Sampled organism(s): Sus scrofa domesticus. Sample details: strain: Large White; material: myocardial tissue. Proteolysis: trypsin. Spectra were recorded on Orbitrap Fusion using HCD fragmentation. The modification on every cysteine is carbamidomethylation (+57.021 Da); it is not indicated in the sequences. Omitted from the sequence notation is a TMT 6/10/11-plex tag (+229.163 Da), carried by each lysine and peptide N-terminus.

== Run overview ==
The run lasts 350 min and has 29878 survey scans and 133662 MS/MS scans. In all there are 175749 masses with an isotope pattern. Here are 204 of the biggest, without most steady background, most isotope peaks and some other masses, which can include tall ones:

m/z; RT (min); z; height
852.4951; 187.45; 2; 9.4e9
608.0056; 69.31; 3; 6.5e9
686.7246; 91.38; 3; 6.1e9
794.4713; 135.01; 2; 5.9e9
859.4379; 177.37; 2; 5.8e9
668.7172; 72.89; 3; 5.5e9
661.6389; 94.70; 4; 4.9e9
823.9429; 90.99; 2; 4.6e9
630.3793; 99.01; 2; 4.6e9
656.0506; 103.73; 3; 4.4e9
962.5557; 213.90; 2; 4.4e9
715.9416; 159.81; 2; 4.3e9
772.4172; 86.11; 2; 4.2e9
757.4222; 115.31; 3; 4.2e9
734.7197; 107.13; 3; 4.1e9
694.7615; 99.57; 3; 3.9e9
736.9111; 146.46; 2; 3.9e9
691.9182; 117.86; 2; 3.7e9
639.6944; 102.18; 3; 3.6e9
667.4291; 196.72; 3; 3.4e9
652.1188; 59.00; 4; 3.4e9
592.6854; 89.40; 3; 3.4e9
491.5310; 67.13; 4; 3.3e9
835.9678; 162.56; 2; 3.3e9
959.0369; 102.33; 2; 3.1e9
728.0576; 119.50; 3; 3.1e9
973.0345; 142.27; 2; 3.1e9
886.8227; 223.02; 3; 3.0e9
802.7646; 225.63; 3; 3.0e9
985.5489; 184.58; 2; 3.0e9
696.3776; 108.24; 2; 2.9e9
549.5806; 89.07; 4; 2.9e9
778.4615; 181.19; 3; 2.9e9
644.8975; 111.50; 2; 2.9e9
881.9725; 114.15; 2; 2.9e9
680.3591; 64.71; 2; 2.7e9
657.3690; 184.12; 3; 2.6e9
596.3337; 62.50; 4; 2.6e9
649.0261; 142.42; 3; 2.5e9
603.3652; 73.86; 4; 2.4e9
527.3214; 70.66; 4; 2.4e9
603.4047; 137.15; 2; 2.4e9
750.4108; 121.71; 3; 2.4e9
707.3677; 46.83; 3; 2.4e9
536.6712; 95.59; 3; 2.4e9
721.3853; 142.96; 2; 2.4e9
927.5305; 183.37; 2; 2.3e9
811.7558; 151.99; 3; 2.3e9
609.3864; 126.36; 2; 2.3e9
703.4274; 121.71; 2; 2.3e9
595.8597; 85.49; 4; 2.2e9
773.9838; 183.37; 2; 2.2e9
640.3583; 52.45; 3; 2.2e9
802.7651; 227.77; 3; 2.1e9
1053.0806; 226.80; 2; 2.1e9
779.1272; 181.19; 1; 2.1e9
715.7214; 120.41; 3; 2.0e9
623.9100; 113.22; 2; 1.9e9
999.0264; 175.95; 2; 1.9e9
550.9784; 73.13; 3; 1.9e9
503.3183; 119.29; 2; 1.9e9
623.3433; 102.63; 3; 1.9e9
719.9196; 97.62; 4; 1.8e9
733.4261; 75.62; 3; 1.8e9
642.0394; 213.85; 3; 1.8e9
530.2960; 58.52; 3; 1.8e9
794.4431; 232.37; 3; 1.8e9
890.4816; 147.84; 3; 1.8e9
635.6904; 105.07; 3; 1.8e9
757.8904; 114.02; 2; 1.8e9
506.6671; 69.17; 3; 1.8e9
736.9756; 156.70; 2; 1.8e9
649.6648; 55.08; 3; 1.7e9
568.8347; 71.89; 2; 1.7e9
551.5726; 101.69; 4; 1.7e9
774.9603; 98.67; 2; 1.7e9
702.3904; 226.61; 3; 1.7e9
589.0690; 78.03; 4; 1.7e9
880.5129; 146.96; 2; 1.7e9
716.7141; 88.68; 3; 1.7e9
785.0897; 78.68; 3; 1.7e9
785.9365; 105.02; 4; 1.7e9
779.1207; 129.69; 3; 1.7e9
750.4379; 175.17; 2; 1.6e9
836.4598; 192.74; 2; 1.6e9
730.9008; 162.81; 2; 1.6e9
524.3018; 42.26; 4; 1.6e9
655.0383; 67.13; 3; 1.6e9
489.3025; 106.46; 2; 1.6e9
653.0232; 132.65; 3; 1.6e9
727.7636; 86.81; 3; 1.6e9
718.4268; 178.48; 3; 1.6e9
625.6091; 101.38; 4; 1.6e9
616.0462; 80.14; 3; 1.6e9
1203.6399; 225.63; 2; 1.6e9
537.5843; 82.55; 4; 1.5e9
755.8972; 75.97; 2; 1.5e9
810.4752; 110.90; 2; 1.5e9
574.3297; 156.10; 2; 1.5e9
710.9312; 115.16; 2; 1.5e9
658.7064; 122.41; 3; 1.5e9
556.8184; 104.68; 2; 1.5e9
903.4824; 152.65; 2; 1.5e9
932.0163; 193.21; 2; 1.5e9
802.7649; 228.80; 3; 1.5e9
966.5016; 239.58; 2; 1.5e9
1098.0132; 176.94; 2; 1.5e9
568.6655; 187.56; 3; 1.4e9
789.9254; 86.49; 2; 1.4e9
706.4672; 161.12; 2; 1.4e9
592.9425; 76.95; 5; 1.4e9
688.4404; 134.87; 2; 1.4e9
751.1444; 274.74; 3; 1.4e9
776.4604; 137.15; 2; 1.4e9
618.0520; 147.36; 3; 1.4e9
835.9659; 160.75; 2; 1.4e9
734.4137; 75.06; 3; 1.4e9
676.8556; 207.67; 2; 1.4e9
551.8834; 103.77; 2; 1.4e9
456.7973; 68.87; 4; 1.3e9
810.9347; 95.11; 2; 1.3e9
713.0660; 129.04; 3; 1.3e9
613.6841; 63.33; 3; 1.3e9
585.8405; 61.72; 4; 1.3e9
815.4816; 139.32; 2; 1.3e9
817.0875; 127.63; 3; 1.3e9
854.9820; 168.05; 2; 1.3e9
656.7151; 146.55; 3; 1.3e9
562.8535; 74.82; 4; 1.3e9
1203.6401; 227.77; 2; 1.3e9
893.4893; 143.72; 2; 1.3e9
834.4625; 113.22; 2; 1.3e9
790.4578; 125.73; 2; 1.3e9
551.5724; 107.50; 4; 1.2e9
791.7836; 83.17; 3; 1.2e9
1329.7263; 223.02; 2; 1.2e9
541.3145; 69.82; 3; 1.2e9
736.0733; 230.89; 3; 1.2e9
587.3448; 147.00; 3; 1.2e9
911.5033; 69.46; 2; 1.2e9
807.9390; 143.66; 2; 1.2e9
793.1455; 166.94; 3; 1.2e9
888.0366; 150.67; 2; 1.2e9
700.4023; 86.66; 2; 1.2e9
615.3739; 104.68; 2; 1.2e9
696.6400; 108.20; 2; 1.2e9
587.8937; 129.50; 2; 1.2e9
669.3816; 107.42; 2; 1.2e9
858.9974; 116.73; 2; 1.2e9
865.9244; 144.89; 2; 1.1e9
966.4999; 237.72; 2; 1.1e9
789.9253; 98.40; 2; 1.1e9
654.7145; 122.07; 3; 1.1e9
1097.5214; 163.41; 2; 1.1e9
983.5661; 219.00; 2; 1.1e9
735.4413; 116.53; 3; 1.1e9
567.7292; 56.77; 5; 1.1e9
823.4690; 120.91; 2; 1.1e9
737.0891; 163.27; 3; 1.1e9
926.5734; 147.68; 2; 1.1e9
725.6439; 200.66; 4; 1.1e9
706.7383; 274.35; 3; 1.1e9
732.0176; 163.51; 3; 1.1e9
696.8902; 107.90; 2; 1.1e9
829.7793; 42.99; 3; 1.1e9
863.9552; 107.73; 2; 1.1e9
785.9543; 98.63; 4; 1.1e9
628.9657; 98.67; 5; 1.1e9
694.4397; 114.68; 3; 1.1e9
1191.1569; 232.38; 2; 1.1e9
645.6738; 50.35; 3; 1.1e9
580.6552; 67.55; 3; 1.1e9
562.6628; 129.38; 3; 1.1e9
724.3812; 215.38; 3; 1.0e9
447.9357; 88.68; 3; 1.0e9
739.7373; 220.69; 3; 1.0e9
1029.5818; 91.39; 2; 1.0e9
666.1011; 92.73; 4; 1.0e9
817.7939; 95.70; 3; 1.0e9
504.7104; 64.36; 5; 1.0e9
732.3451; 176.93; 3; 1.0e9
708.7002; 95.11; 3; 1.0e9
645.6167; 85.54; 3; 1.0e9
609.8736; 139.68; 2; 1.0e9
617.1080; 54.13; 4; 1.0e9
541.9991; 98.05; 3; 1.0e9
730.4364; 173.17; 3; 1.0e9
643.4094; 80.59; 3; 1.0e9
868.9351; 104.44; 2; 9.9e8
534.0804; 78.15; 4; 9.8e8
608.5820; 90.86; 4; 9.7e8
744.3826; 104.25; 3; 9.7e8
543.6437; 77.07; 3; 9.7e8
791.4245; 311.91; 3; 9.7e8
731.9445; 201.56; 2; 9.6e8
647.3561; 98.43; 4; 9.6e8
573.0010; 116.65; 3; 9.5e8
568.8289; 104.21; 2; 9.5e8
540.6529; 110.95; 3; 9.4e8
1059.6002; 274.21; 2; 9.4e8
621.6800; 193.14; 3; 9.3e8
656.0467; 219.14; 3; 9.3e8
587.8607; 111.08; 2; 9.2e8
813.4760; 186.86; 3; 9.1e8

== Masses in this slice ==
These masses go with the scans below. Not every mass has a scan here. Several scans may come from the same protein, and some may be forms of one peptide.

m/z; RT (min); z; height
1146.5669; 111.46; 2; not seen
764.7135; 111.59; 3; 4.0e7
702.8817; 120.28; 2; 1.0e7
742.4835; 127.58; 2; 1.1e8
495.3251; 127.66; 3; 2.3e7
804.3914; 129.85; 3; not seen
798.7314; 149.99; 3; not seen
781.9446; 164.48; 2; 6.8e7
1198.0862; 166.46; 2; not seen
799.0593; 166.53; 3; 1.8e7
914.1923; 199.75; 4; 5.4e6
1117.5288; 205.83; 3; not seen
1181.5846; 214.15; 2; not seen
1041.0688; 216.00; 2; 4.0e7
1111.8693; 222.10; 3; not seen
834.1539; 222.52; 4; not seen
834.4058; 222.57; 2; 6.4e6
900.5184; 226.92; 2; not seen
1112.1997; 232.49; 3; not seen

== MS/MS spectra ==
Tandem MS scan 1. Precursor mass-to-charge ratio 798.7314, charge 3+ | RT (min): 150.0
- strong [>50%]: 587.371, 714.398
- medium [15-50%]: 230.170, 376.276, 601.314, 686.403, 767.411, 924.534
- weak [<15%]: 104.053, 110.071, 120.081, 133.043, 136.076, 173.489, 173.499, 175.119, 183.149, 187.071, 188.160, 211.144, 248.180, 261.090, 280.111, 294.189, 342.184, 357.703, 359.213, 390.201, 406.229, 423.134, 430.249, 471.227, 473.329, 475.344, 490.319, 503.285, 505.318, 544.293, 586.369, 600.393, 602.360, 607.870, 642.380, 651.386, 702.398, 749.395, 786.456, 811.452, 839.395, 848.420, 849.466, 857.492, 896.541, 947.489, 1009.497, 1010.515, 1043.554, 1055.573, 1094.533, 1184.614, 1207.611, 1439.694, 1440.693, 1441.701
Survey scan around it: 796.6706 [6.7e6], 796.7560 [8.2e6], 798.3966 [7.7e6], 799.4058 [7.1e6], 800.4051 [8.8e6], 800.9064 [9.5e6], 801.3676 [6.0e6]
First choice: EANGLPLMESNCFDPNK [confident, 99%]
From: NADH dehydrogenase [ubiquinone] 1 beta subcomplex subunit 11, mitochondrial (NDUFB11, A0A8D0XB90)
Peaks accounted for:
imm. M: 104.053
imm. F: 120.081
imm. C(cam): 133.043
LP-CO internal: 183.149
LP internal: 211.144
whole tag: 230.170
ME internal: 261.090
y3++: 294.189
PLM internal: 342.184
b1: 359.213
y1: 376.276
CFD internal: 423.134
b2: 430.249
PLME internal: 471.227
y2: 490.319
b3: 544.293
y3: 587.371
b4: 601.314
a5: 686.403
y4: 702.398
b5: 714.398
b6: 811.452
y5: 849.466
a7: 896.541
b7: 924.534
y6: 1009.497
b8: 1055.573
b9: 1184.614

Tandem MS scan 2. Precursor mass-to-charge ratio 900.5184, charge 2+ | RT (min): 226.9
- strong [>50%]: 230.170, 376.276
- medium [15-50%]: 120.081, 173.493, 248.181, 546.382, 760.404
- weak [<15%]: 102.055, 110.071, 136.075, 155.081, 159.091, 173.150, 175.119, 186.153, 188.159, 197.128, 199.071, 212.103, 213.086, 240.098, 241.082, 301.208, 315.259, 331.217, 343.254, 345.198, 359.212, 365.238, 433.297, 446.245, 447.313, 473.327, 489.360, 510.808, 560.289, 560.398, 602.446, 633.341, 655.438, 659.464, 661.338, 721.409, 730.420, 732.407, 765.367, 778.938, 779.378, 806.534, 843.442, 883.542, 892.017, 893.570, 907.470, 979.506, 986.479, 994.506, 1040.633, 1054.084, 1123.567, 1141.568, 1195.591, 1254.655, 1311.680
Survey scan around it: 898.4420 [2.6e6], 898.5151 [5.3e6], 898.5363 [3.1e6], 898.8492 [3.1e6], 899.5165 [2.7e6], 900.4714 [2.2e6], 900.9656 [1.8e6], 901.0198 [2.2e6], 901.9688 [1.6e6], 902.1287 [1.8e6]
First choice: ESNTVFSFLGLK [confident, 99%]
From: SH3 domain binding glutamate rich protein like 2 (SH3BGRL2, A0A8D1HKK3)
Peaks accounted for:
imm. E: 102.055
imm. F: 120.081
whole tag: 230.170
a1: 331.217
b1: 359.212
y1: 376.276
b2: 446.245
y2: 489.360
y3: 546.382
b3: 560.289
a4: 633.341
y4: 659.464
b4: 661.338
y11++: 721.409
a5: 732.407
b5: 760.404
y5: 806.534
y6: 893.570
b6: 907.470
b7: 994.506
y7: 1040.633
b8-H2O: 1123.567
b8: 1141.568
b9: 1254.655
b10: 1311.680

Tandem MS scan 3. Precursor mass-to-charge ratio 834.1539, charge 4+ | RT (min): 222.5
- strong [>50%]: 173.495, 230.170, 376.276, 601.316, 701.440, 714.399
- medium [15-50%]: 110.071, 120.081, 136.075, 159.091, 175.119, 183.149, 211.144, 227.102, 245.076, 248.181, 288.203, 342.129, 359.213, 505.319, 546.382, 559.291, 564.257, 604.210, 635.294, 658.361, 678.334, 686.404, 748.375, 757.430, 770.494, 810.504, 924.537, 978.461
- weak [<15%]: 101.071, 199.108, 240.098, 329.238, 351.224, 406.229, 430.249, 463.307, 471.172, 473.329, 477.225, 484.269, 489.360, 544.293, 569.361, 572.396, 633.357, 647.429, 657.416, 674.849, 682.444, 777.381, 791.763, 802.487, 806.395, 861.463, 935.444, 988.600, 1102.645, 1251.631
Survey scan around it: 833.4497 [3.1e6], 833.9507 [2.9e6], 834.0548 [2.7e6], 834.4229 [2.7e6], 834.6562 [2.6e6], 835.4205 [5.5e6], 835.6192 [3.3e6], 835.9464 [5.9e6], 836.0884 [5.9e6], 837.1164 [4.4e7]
Compared with scan 1, this peptide measures about 939.41 Da heavier. The peaks in common include scan 1's b1, b2, b3, b4, b5 and b7.
First choice: EANGLPLMESNCFDPNKIQLPEDED [fairly confident, 90%]
From: NADH dehydrogenase [ubiquinone] 1 beta subcomplex subunit 11, mitochondrial (NDUFB11, A0A8D0XB90)
Peaks accounted for:
imm. Q: 101.071
imm. F: 120.081
whole tag: 230.170
y2-H2O: 245.076
PED internal: 342.129
b1: 359.213
b2: 430.249
PEDE internal: 471.172
b3: 544.293
PNK internal: 569.361
b4: 601.316
y5: 604.210
PNKI internal: 682.444
a5: 686.404
b5: 714.399
PNKIQ internal: 810.504
b7: 924.537

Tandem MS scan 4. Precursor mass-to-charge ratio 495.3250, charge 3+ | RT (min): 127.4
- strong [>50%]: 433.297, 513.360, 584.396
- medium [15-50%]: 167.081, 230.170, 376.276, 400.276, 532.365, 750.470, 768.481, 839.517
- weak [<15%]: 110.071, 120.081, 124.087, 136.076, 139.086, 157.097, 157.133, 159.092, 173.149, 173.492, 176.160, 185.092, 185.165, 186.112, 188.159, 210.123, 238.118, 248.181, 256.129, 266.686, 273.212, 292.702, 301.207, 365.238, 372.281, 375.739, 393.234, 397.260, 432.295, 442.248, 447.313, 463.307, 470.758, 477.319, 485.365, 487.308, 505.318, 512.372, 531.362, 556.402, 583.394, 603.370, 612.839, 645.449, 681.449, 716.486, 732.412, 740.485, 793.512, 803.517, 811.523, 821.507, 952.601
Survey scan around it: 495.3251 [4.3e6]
First choice: AVIAPSALVGK [confident, 99%]
From: NADH dehydrogenase [ubiquinone] 1 beta subcomplex subunit 11, mitochondrial (NDUFB11, A0A8D0XB90)
Peaks accounted for:
VG internal: 157.097
PS-H2O internal: 167.081
PS internal: 185.092
whole tag: 230.170
APS-H2O internal: 238.118
APS internal: 256.129
y3++: 266.686
a1: 273.212
b1: 301.207
a2: 372.281
y1: 376.276
b2: 400.276
y2: 433.297
a3: 485.365
b3: 513.360
y3: 532.365
a4: 556.402
b4: 584.396
y4: 645.449
b5: 681.449
y5: 716.486
a6: 740.485
b6-H2O: 750.470
b6: 768.481
y6: 803.517
a7: 811.523
b7-H2O: 821.507
b7: 839.517
b8: 952.601

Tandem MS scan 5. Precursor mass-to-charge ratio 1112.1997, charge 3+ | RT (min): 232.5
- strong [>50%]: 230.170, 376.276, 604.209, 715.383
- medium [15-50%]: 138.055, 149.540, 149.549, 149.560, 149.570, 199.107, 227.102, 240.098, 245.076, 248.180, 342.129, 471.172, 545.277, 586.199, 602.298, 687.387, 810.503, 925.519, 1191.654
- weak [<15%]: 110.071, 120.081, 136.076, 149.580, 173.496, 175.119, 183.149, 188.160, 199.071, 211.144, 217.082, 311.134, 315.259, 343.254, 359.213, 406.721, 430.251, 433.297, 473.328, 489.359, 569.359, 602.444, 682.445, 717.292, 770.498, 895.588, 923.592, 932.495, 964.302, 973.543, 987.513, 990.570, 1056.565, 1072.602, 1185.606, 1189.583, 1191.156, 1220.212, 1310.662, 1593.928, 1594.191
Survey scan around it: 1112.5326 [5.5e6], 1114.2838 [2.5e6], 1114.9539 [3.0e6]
Relative to scan 3, this peptide measures about 0.99 Da heavier. Recurring here: scan 3's b1, b2 and y5. Shifted by that mass: scan 3's b3 to 545.277, b4 to 602.298, b5 to 715.383, b7 to 925.519.
First choice: EAN[Deamidated]GLPLMESNCFDPNKIQLPEDED [fairly confident, 90%]
From: NADH dehydrogenase [ubiquinone] 1 beta subcomplex subunit 11, mitochondrial (NDUFB11, A0A8D0XB90)
Peaks accounted for:
imm. F: 120.081
whole tag: 230.170
y2-H2O: 245.076
PED internal: 342.129
b1: 359.213
b2: 430.251
PEDE internal: 471.172
b3: 545.277
PNK internal: 569.359
y5-H2O: 586.199
b4: 602.298
y5: 604.209
PNKI internal: 682.445
a5: 687.387
b5: 715.383
y6: 717.292
PNKIQ internal: 810.503
PNKIQL internal: 923.592
b7: 925.519
b8: 1056.565
b9: 1185.606

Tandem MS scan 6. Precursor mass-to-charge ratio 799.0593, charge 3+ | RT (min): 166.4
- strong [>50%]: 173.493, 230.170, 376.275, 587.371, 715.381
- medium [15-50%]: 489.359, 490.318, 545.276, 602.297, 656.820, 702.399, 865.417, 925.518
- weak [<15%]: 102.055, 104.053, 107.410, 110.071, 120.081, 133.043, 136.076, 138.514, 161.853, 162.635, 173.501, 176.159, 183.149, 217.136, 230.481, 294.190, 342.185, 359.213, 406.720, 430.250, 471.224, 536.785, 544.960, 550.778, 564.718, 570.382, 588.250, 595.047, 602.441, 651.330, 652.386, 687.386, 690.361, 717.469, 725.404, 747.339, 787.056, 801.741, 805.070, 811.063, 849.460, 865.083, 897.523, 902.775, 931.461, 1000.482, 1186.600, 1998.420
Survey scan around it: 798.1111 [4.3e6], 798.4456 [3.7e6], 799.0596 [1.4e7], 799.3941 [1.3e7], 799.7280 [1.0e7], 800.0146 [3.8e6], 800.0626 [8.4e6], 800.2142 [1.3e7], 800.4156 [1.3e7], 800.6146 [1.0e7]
Compared with scan 1, the neutral mass is about 0.98 Da heavier. Shared peaks include that scan's b1, b2, y1, y2, y3, y3++, y4 and y5. Moved by the same mass: scan 1's b3 to 545.276, b4 to 602.297, b5 to 715.381, b7 to 925.518.
First choice: EAN[Deamidated]GLPLMESNCFDPNK [confident, 99%]
From: NADH dehydrogenase [ubiquinone] 1 beta subcomplex subunit 11, mitochondrial (NDUFB11, A0A8D0XB90)
Peaks accounted for:
imm. E: 102.055
imm. M: 104.053
imm. F: 120.081
imm. C(cam): 133.043
whole tag: 230.170
y3++: 294.190
PLM internal: 342.185
b1: 359.213
y1: 376.275
b2: 430.250
PLME internal: 471.224
y2: 490.318
b3: 545.276
y3: 587.371
b4: 602.297
a5: 687.386
y4: 702.399
b5: 715.381
y5: 849.460
a7: 897.523
b7: 925.518

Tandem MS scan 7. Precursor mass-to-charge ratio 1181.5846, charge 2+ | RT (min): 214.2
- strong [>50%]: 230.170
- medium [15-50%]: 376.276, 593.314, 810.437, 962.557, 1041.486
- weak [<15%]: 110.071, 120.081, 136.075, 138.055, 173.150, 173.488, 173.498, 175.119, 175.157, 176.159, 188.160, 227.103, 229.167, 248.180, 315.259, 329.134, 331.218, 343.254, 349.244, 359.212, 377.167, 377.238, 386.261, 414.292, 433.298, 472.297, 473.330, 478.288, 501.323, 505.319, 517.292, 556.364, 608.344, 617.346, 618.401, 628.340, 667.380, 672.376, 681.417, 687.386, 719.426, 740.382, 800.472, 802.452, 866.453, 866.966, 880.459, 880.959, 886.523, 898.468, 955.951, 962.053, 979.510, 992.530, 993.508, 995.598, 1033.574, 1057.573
First choice: FTDFWDYTPKPEPSSS [confident, 99%]
From: Apolipoprotein C-III (APOC3, P27917)
Peaks accounted for:
imm. F: 120.081
imm. Y: 136.075
whole tag: 230.170
a1: 349.244
y4: 377.167
b1: 377.238
b2: 478.288
TPK internal: 556.364
b3: 593.314
PKPE internal: 681.417
YTPK internal: 719.426
b4: 740.382
b10++: 880.459
b10++ iso1: 880.959
b12++: 993.508
b6: 1041.486
y8: 1057.573

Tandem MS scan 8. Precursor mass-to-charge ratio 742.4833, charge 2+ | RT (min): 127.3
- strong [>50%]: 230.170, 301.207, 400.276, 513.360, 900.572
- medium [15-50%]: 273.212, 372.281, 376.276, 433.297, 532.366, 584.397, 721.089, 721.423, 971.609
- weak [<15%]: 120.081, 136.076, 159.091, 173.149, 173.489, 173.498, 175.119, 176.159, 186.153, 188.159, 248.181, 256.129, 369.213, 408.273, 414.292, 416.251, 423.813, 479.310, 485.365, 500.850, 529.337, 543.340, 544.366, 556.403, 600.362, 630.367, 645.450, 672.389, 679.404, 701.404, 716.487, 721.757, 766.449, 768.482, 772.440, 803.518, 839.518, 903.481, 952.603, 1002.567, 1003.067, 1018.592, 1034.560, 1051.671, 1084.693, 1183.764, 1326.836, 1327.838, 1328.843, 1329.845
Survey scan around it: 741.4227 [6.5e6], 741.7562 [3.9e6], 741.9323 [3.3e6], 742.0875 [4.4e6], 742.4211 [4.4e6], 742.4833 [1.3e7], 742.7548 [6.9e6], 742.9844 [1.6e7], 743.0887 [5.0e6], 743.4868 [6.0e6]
Same neutral mass as scan 4, in a different charge state and at about the same time. Shared peaks include scan 4's b7, b8, y1, y2, y3, y4, y5 and y6.
First choice: AVIAPSALVGK [confident, 99%]
From: NADH dehydrogenase [ubiquinone] 1 beta subcomplex subunit 11, mitochondrial (NDUFB11, A0A8D0XB90)
Peaks accounted for:
whole tag: 230.170
APS internal: 256.129
a1: 273.212
b1: 301.207
IAPS internal: 369.213
a2: 372.281
y1: 376.276
b2: 400.276
y2: 433.297
a3: 485.365
b3: 513.360
y3: 532.366
a4: 556.403
b4: 584.397
y4: 645.450
y5: 716.487
b6: 768.482
y6: 803.518
b7: 839.518
y7: 900.572
b8: 952.603
y8: 971.609
b9: 1051.671
y9: 1084.693
y10: 1183.764
Apparently also in the isolation window: AITDAAMM[Oxidation]AEELKK, 3+, precursor 742.42. Ions: b2 414.292, b4 630.367, b5 701.404, b6 772.440, b7 903.481

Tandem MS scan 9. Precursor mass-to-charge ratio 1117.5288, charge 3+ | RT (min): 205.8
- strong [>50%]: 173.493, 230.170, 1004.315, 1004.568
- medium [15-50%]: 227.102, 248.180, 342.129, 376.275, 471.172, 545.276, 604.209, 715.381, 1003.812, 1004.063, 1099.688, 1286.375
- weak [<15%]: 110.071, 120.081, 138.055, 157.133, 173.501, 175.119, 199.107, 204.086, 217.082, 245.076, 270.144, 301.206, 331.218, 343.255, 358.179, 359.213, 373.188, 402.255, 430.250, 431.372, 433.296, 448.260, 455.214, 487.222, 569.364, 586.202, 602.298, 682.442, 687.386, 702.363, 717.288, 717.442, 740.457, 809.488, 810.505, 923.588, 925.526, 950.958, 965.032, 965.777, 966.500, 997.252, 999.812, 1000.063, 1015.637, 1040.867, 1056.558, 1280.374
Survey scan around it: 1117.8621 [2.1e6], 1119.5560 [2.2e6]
First choice: EAN[Deamidated]GLPLM[Oxidation]ESNCFDPNKIQLPEDED [tentative, 45%] or EAN[Deamidated]GLPLMESNCFDP[Oxidation]NKIQLPEDED [tentative, 40%]
From: NADH dehydrogenase [ubiquinone] 1 beta subcomplex subunit 11, mitochondrial (NDUFB11, A0A8D0XB90)
Fragments explained for the leading candidate:
imm. F: 120.081
whole tag: 230.170
y2-H2O: 245.076
a1: 331.218
PED internal: 342.129
PLM[Oxidation] internal: 358.179
b1: 359.213
a2: 402.255
b2: 430.250
LPED internal: 455.214
PEDE internal: 471.172
PLM[Oxidation]E internal: 487.222
b3: 545.276
PNK internal: 569.364
y5-H2O: 586.202
b4: 602.298
y5: 604.209
PNKI internal: 682.442
a5: 687.386
b5: 715.381
y6: 717.288
PNKIQ internal: 810.505
PNKIQL internal: 923.588
b7: 925.526

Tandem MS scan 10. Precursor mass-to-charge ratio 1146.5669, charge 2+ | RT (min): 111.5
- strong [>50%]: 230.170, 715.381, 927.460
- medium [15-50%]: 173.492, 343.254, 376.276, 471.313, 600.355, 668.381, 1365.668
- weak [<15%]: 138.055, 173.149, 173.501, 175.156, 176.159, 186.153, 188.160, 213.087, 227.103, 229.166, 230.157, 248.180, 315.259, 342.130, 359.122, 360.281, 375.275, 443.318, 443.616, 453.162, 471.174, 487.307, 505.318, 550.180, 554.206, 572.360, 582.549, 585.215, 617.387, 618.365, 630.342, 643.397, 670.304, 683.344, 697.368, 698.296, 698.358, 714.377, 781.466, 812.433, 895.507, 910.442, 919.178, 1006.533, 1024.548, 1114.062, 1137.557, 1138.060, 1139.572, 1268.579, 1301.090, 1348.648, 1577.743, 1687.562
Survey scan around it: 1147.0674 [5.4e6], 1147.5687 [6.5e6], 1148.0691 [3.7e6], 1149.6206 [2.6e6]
First choice: LQEDPDPEDENLYEK [confident, 99%]
From: NADH dehydrogenase [ubiquinone] 1 beta subcomplex subunit 11, mitochondrial (NDUFB11, A0A8D0XB90)
Peaks accounted for:
DP internal: 213.087
PE internal: 227.103
whole tag: 230.170
a1: 315.259
EDP internal: 342.130
b1: 343.254
DEN internal: 359.122
y1: 376.276
a2: 443.318
PEDE internal: 471.174
b2: 471.313
y2-H2O: 487.307
y2: 505.318
PDPED internal: 554.206
a3: 572.360
PEDEN internal: 585.215
b3: 600.355
y3: 668.381
y9++: 683.344
b4-H2O: 697.368
PEDENL internal: 698.296
b4-NH3: 698.358
b4: 715.381
y4: 781.466
b5: 812.433
y5: 895.507
b6-NH3: 910.442
b6: 927.460
y6-H2O: 1006.533
y6: 1024.548
precursor-H2O++: 1137.557
precursor-NH3++: 1138.060
y7: 1139.572
b9: 1268.579
y9-NH3: 1348.648
y9: 1365.668
y11: 1577.743

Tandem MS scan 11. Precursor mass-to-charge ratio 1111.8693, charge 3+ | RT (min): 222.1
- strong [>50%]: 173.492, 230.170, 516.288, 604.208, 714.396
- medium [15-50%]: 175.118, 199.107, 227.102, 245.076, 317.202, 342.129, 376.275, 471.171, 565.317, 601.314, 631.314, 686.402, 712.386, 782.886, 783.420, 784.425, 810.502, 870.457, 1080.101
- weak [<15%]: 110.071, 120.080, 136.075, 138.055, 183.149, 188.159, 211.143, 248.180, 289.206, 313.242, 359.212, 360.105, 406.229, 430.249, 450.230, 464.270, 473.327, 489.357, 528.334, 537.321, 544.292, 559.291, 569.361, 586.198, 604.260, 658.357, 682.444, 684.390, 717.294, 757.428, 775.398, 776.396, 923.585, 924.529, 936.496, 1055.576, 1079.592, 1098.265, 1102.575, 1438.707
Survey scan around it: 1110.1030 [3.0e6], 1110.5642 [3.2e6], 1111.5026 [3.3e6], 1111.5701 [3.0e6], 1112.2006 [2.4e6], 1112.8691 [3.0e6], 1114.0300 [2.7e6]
The same neutral mass as scan 3, at another charge and at about the same time. Recurring here: that scan's b1, b2, b3, b4, b5, b7 and y5.
First choice: EANGLPLMESNCFDPNKIQLPEDED [fairly confident, 90%]
From: NADH dehydrogenase [ubiquinone] 1 beta subcomplex subunit 11, mitochondrial (NDUFB11, A0A8D0XB90)
Peaks accounted for:
imm. F: 120.080
whole tag: 230.170
y2-H2O: 245.076
PED internal: 342.129
b1: 359.212
y3-H2O: 360.105
b2: 430.249
PEDE internal: 471.171
b3: 544.292
PNK internal: 569.361
y5-H2O: 586.198
b4: 601.314
y5: 604.208
PNKI internal: 682.444
DPNK internal: 684.390
a5: 686.402
b5: 714.396
y6: 717.294
PNKIQ internal: 810.502
PNKIQL internal: 923.585
b7: 924.529
b8: 1055.576

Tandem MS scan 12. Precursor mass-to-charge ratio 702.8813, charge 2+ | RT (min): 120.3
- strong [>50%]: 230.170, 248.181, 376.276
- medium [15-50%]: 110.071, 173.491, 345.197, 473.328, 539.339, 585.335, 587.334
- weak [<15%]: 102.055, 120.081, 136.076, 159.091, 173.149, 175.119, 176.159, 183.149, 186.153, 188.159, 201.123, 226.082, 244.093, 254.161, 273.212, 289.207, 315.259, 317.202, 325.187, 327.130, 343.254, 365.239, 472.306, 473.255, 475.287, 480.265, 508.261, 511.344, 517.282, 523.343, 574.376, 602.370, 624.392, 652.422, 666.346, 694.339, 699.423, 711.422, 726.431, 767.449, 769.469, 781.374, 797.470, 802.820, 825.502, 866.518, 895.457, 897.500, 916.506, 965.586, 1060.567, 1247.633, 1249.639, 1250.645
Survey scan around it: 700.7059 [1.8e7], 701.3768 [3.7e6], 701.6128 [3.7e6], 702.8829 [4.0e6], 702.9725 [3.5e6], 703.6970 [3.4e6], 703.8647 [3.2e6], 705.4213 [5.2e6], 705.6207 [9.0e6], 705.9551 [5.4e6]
First choice: DYWSTFK [confident, 99%]
From: Apolipoprotein C-III (APOC3, P27917)
Peaks accounted for:
imm. F: 120.081
imm. Y: 136.076
imm. W: 159.091
whole tag: 230.170
a1: 317.202
b1: 345.197
y1: 376.276
a2: 480.265
b2: 508.261
y2: 523.343
y3: 624.392
a3: 666.346
b3: 694.339
y4: 711.422
b4: 781.374
y5: 897.500
y6: 1060.567

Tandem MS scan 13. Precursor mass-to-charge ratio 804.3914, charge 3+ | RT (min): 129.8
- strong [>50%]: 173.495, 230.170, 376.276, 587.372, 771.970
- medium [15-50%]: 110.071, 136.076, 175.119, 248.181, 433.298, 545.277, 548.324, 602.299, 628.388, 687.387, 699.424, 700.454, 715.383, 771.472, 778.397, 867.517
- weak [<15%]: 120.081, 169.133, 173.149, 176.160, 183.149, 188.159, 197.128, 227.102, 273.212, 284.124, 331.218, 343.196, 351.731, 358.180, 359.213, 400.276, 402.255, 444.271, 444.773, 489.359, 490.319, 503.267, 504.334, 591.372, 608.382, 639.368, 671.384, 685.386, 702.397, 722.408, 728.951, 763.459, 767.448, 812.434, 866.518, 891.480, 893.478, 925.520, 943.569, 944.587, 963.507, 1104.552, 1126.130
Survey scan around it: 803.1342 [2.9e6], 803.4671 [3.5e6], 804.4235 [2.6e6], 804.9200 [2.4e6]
Against scan 6, this peptide measures about 16.00 Da heavier. Shared peaks include that scan's b3, b4, b5, b7, y1, y2, y3 and y4.
First choice: EAN[Deamidated]GLPLM[Oxidation]ESNCFDPNK [confident, 98%]
From: NADH dehydrogenase [ubiquinone] 1 beta subcomplex subunit 11, mitochondrial (NDUFB11, A0A8D0XB90)
Peaks accounted for:
imm. F: 120.081
whole tag: 230.170
a1: 331.218
PLM[Oxidation] internal: 358.180
b1: 359.213
y1: 376.276
a2: 402.255
y2: 490.319
b3: 545.277
y3: 587.372
b4: 602.299
a5: 687.387
y4: 702.397
b5: 715.383
b6: 812.434
b7: 925.520

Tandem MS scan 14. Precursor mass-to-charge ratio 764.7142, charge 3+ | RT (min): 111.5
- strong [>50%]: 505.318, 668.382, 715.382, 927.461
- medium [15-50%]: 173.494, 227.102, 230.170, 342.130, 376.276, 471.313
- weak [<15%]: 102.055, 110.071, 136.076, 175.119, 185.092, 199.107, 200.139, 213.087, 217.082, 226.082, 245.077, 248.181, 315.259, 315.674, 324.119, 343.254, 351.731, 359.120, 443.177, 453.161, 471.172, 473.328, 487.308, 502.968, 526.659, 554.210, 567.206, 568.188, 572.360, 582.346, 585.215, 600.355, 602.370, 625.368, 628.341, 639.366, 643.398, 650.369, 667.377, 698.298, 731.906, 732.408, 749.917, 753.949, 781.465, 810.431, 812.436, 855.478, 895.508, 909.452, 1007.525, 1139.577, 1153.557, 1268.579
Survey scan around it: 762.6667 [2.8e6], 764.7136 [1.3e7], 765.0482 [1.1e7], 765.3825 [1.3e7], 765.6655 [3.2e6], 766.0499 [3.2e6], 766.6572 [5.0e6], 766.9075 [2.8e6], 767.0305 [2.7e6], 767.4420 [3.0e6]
The same neutral mass as scan 10, in a different charge state and at about the same time. Shared peaks include that scan's b6, b9, y1, y2, y3, y4, y5 and y7.
First choice: LQEDPDPEDENLYEK [confident, 99%]
From: NADH dehydrogenase [ubiquinone] 1 beta subcomplex subunit 11, mitochondrial (NDUFB11, A0A8D0XB90)
Peaks accounted for:
imm. E: 102.055
imm. Y: 136.076
DP-CO internal: 185.092
PE-CO internal: 199.107
DP internal: 213.087
ED-CO internal: 217.082
PE internal: 227.102
whole tag: 230.170
ED internal: 245.077
a1: 315.259
EDP-H2O internal: 324.119
EDP internal: 342.130
b1: 343.254
DEN internal: 359.120
y1: 376.276
PEDE internal: 471.172
b2: 471.313
y2-H2O: 487.308
y2: 505.318
PDPED internal: 554.210
a3: 572.360
b3-H2O: 582.346
PEDEN internal: 585.215
b3: 600.355
y3-H2O: 650.369
y3: 668.382
PEDENL internal: 698.298
b4: 715.382
y4: 781.465
b5: 812.436
y5: 895.508
b6-H2O: 909.452
b6: 927.461
y6-NH3: 1007.525
y7: 1139.577
b8: 1153.557
b9: 1268.579

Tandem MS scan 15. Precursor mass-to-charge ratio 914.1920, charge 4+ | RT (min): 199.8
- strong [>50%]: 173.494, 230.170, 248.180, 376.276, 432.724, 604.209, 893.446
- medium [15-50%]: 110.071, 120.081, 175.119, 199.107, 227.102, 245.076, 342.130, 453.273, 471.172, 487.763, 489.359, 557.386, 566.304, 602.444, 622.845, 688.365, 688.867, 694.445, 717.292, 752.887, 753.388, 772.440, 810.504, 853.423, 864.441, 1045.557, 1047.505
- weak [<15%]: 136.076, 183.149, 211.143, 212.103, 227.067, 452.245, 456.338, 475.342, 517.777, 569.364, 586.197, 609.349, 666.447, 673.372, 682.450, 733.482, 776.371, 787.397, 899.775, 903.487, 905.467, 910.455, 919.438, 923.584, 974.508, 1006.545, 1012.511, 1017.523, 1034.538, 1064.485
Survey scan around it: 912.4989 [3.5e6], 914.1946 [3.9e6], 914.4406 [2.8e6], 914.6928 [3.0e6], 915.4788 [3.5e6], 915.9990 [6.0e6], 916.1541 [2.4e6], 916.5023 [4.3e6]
Compared with scan 5, the neutral mass is about 319.16 Da heavier. Shared peaks include that scan's y5 and y6. Shifted by that mass: that scan's b3 to 864.441 (b5 here), b5 to 1034.538 (b7 here).
First choice: YREAN[Deamidated]GLPLMESNCFDPNKIQLPEDED [fairly confident, 85%]
From: NADH dehydrogenase [ubiquinone] 1 beta subcomplex subunit 11, mitochondrial (NDUFB11, A0A8D0XB90)
Peaks accounted for:
imm. F: 120.081
imm. Y: 136.076
whole tag: 230.170
y2-H2O: 245.076
PED internal: 342.130
b5++: 432.724
PEDE internal: 471.172
b7++: 517.777
b8++: 566.304
PNK internal: 569.364
y5-H2O: 586.197
y5: 604.209
b9++: 622.845
b10++: 688.365
b10++ iso1: 688.867
y6: 717.292
b11++: 752.887
b11++ iso1: 753.388
b12-H2O++: 787.397
PNKIQ internal: 810.504
b13++: 853.423
b5: 864.441
PNKIQL internal: 923.584
a7: 1006.545
b22+++: 1017.523
b7: 1034.538
b16++: 1064.485

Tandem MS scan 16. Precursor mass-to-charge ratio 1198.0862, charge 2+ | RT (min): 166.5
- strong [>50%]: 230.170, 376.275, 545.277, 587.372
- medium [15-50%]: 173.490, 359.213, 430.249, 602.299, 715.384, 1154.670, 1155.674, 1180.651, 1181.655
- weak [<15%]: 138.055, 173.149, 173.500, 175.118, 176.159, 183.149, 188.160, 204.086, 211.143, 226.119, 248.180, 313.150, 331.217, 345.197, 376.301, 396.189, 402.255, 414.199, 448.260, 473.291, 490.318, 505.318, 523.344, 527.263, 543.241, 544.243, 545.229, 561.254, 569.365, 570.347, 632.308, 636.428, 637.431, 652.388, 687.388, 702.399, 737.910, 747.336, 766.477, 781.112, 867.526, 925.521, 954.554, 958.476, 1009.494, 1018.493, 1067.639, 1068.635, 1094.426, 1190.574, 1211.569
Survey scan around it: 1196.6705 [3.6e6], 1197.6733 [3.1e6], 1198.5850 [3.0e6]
Same neutral mass as scan 6, in a different charge state and at about the same time. Shared peaks include scan 6's b3, b4, b5, b7, y1, y2, y3 and y4.
First choice: EAN[Deamidated]GLPLMESNCFDPNK [confident, 99%]
From: NADH dehydrogenase [ubiquinone] 1 beta subcomplex subunit 11, mitochondrial (NDUFB11, A0A8D0XB90)
Peaks accounted for:
LP-CO internal: 183.149
LP internal: 211.143
whole tag: 230.170
a1: 331.217
b1: 359.213
y1: 376.275
a2: 402.255
b2: 430.249
y2-NH3: 473.291
y2: 490.318
b3-H2O: 527.263
b3: 545.277
y3-H2O: 569.365
y3-NH3: 570.347
y3: 587.372
b4: 602.299
a5: 687.388
y4: 702.399
b5: 715.384
b7: 925.521
y6: 1009.494

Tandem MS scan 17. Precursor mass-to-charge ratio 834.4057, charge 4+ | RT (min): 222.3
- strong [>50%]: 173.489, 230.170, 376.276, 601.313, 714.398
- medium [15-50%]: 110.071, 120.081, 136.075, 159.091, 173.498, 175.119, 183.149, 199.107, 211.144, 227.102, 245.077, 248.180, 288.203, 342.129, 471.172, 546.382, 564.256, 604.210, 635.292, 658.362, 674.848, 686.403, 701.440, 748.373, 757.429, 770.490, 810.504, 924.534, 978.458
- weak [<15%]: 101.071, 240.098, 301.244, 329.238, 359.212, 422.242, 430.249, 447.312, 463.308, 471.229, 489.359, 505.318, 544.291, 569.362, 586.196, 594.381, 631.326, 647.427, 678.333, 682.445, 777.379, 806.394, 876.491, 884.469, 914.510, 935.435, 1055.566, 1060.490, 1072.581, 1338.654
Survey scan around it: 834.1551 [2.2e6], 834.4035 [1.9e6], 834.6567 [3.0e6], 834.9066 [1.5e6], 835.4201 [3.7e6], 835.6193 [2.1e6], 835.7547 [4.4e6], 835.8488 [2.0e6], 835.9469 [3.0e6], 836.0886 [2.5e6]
First choice: EANGLPLMESNCFDPNKIQLPEDED isolated at M+1 [fairly confident, 90%]
From: NADH dehydrogenase [ubiquinone] 1 beta subcomplex subunit 11, mitochondrial (NDUFB11, A0A8D0XB90)
Peaks accounted for:
imm. Q: 101.071
imm. F: 120.081
whole tag: 230.170
y2-H2O: 245.077
PED internal: 342.129
b1: 359.212
b2: 430.249
PEDE internal: 471.172
PLME internal: 471.229
b3: 544.291
PNK internal: 569.362
y5-H2O: 586.196
b4: 601.313
y5: 604.210
PNKI internal: 682.445
a5: 686.403
b5: 714.398
PNKIQ internal: 810.504
b7: 924.534
b8: 1055.566

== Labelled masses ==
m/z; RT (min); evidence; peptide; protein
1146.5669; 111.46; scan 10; LQEDPDPEDENLYEK; NDUFB11
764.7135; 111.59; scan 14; LQEDPDPEDENLYEK; NDUFB11
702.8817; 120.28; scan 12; DYWSTFK; APOC3
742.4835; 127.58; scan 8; AVIAPSALVGK; NDUFB11
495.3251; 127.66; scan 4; AVIAPSALVGK; NDUFB11
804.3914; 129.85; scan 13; EAN[Deamidated]GLPLM[Oxidation]ESNCFDPNK; NDUFB11
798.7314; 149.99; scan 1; EANGLPLMESNCFDPNK; NDUFB11
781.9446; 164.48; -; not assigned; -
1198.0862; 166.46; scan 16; EAN[Deamidated]GLPLMESNCFDPNK; NDUFB11
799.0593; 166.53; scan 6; EAN[Deamidated]GLPLMESNCFDPNK; NDUFB11
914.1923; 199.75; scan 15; YREAN[Deamidated]GLPLMESNCFDPNKIQLPEDED; NDUFB11
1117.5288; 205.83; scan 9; EAN[Deamidated]GLPLM[Oxidation]ESNCFDPNKIQLPEDED (site uncertain); NDUFB11
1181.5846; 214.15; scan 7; FTDFWDYTPKPEPSSS; APOC3
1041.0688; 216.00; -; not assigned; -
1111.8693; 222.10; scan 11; EANGLPLMESNCFDPNKIQLPEDED; NDUFB11
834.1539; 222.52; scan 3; EANGLPLMESNCFDPNKIQLPEDED; NDUFB11
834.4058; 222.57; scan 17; EANGLPLMESNCFDPNKIQLPEDED isolated at M+1; NDUFB11
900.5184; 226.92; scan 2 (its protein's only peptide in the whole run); ESNTVFSFLGLK; SH3BGRL2 (rests on one peptide)
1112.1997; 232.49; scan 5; EAN[Deamidated]GLPLMESNCFDPNKIQLPEDED; NDUFB11

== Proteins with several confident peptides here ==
- Scans 1, 3, 4, 5, 6, 8, 9, 10, 11, 13, 14, 15, 16 and 17: 5 peptides of NADH dehydrogenase [ubiquinone] 1 beta subcomplex subunit 11, mitochondrial (NDUFB11, A0A8D0XB90). These scans cover residues 36-46, 55-69 and 138-164 of its 164 residues.
- Scans 7 and 12: 2 peptides of Apolipoprotein C-III (APOC3, P27917). These scans cover residues 72-78 and 81-96 of its 96 residues.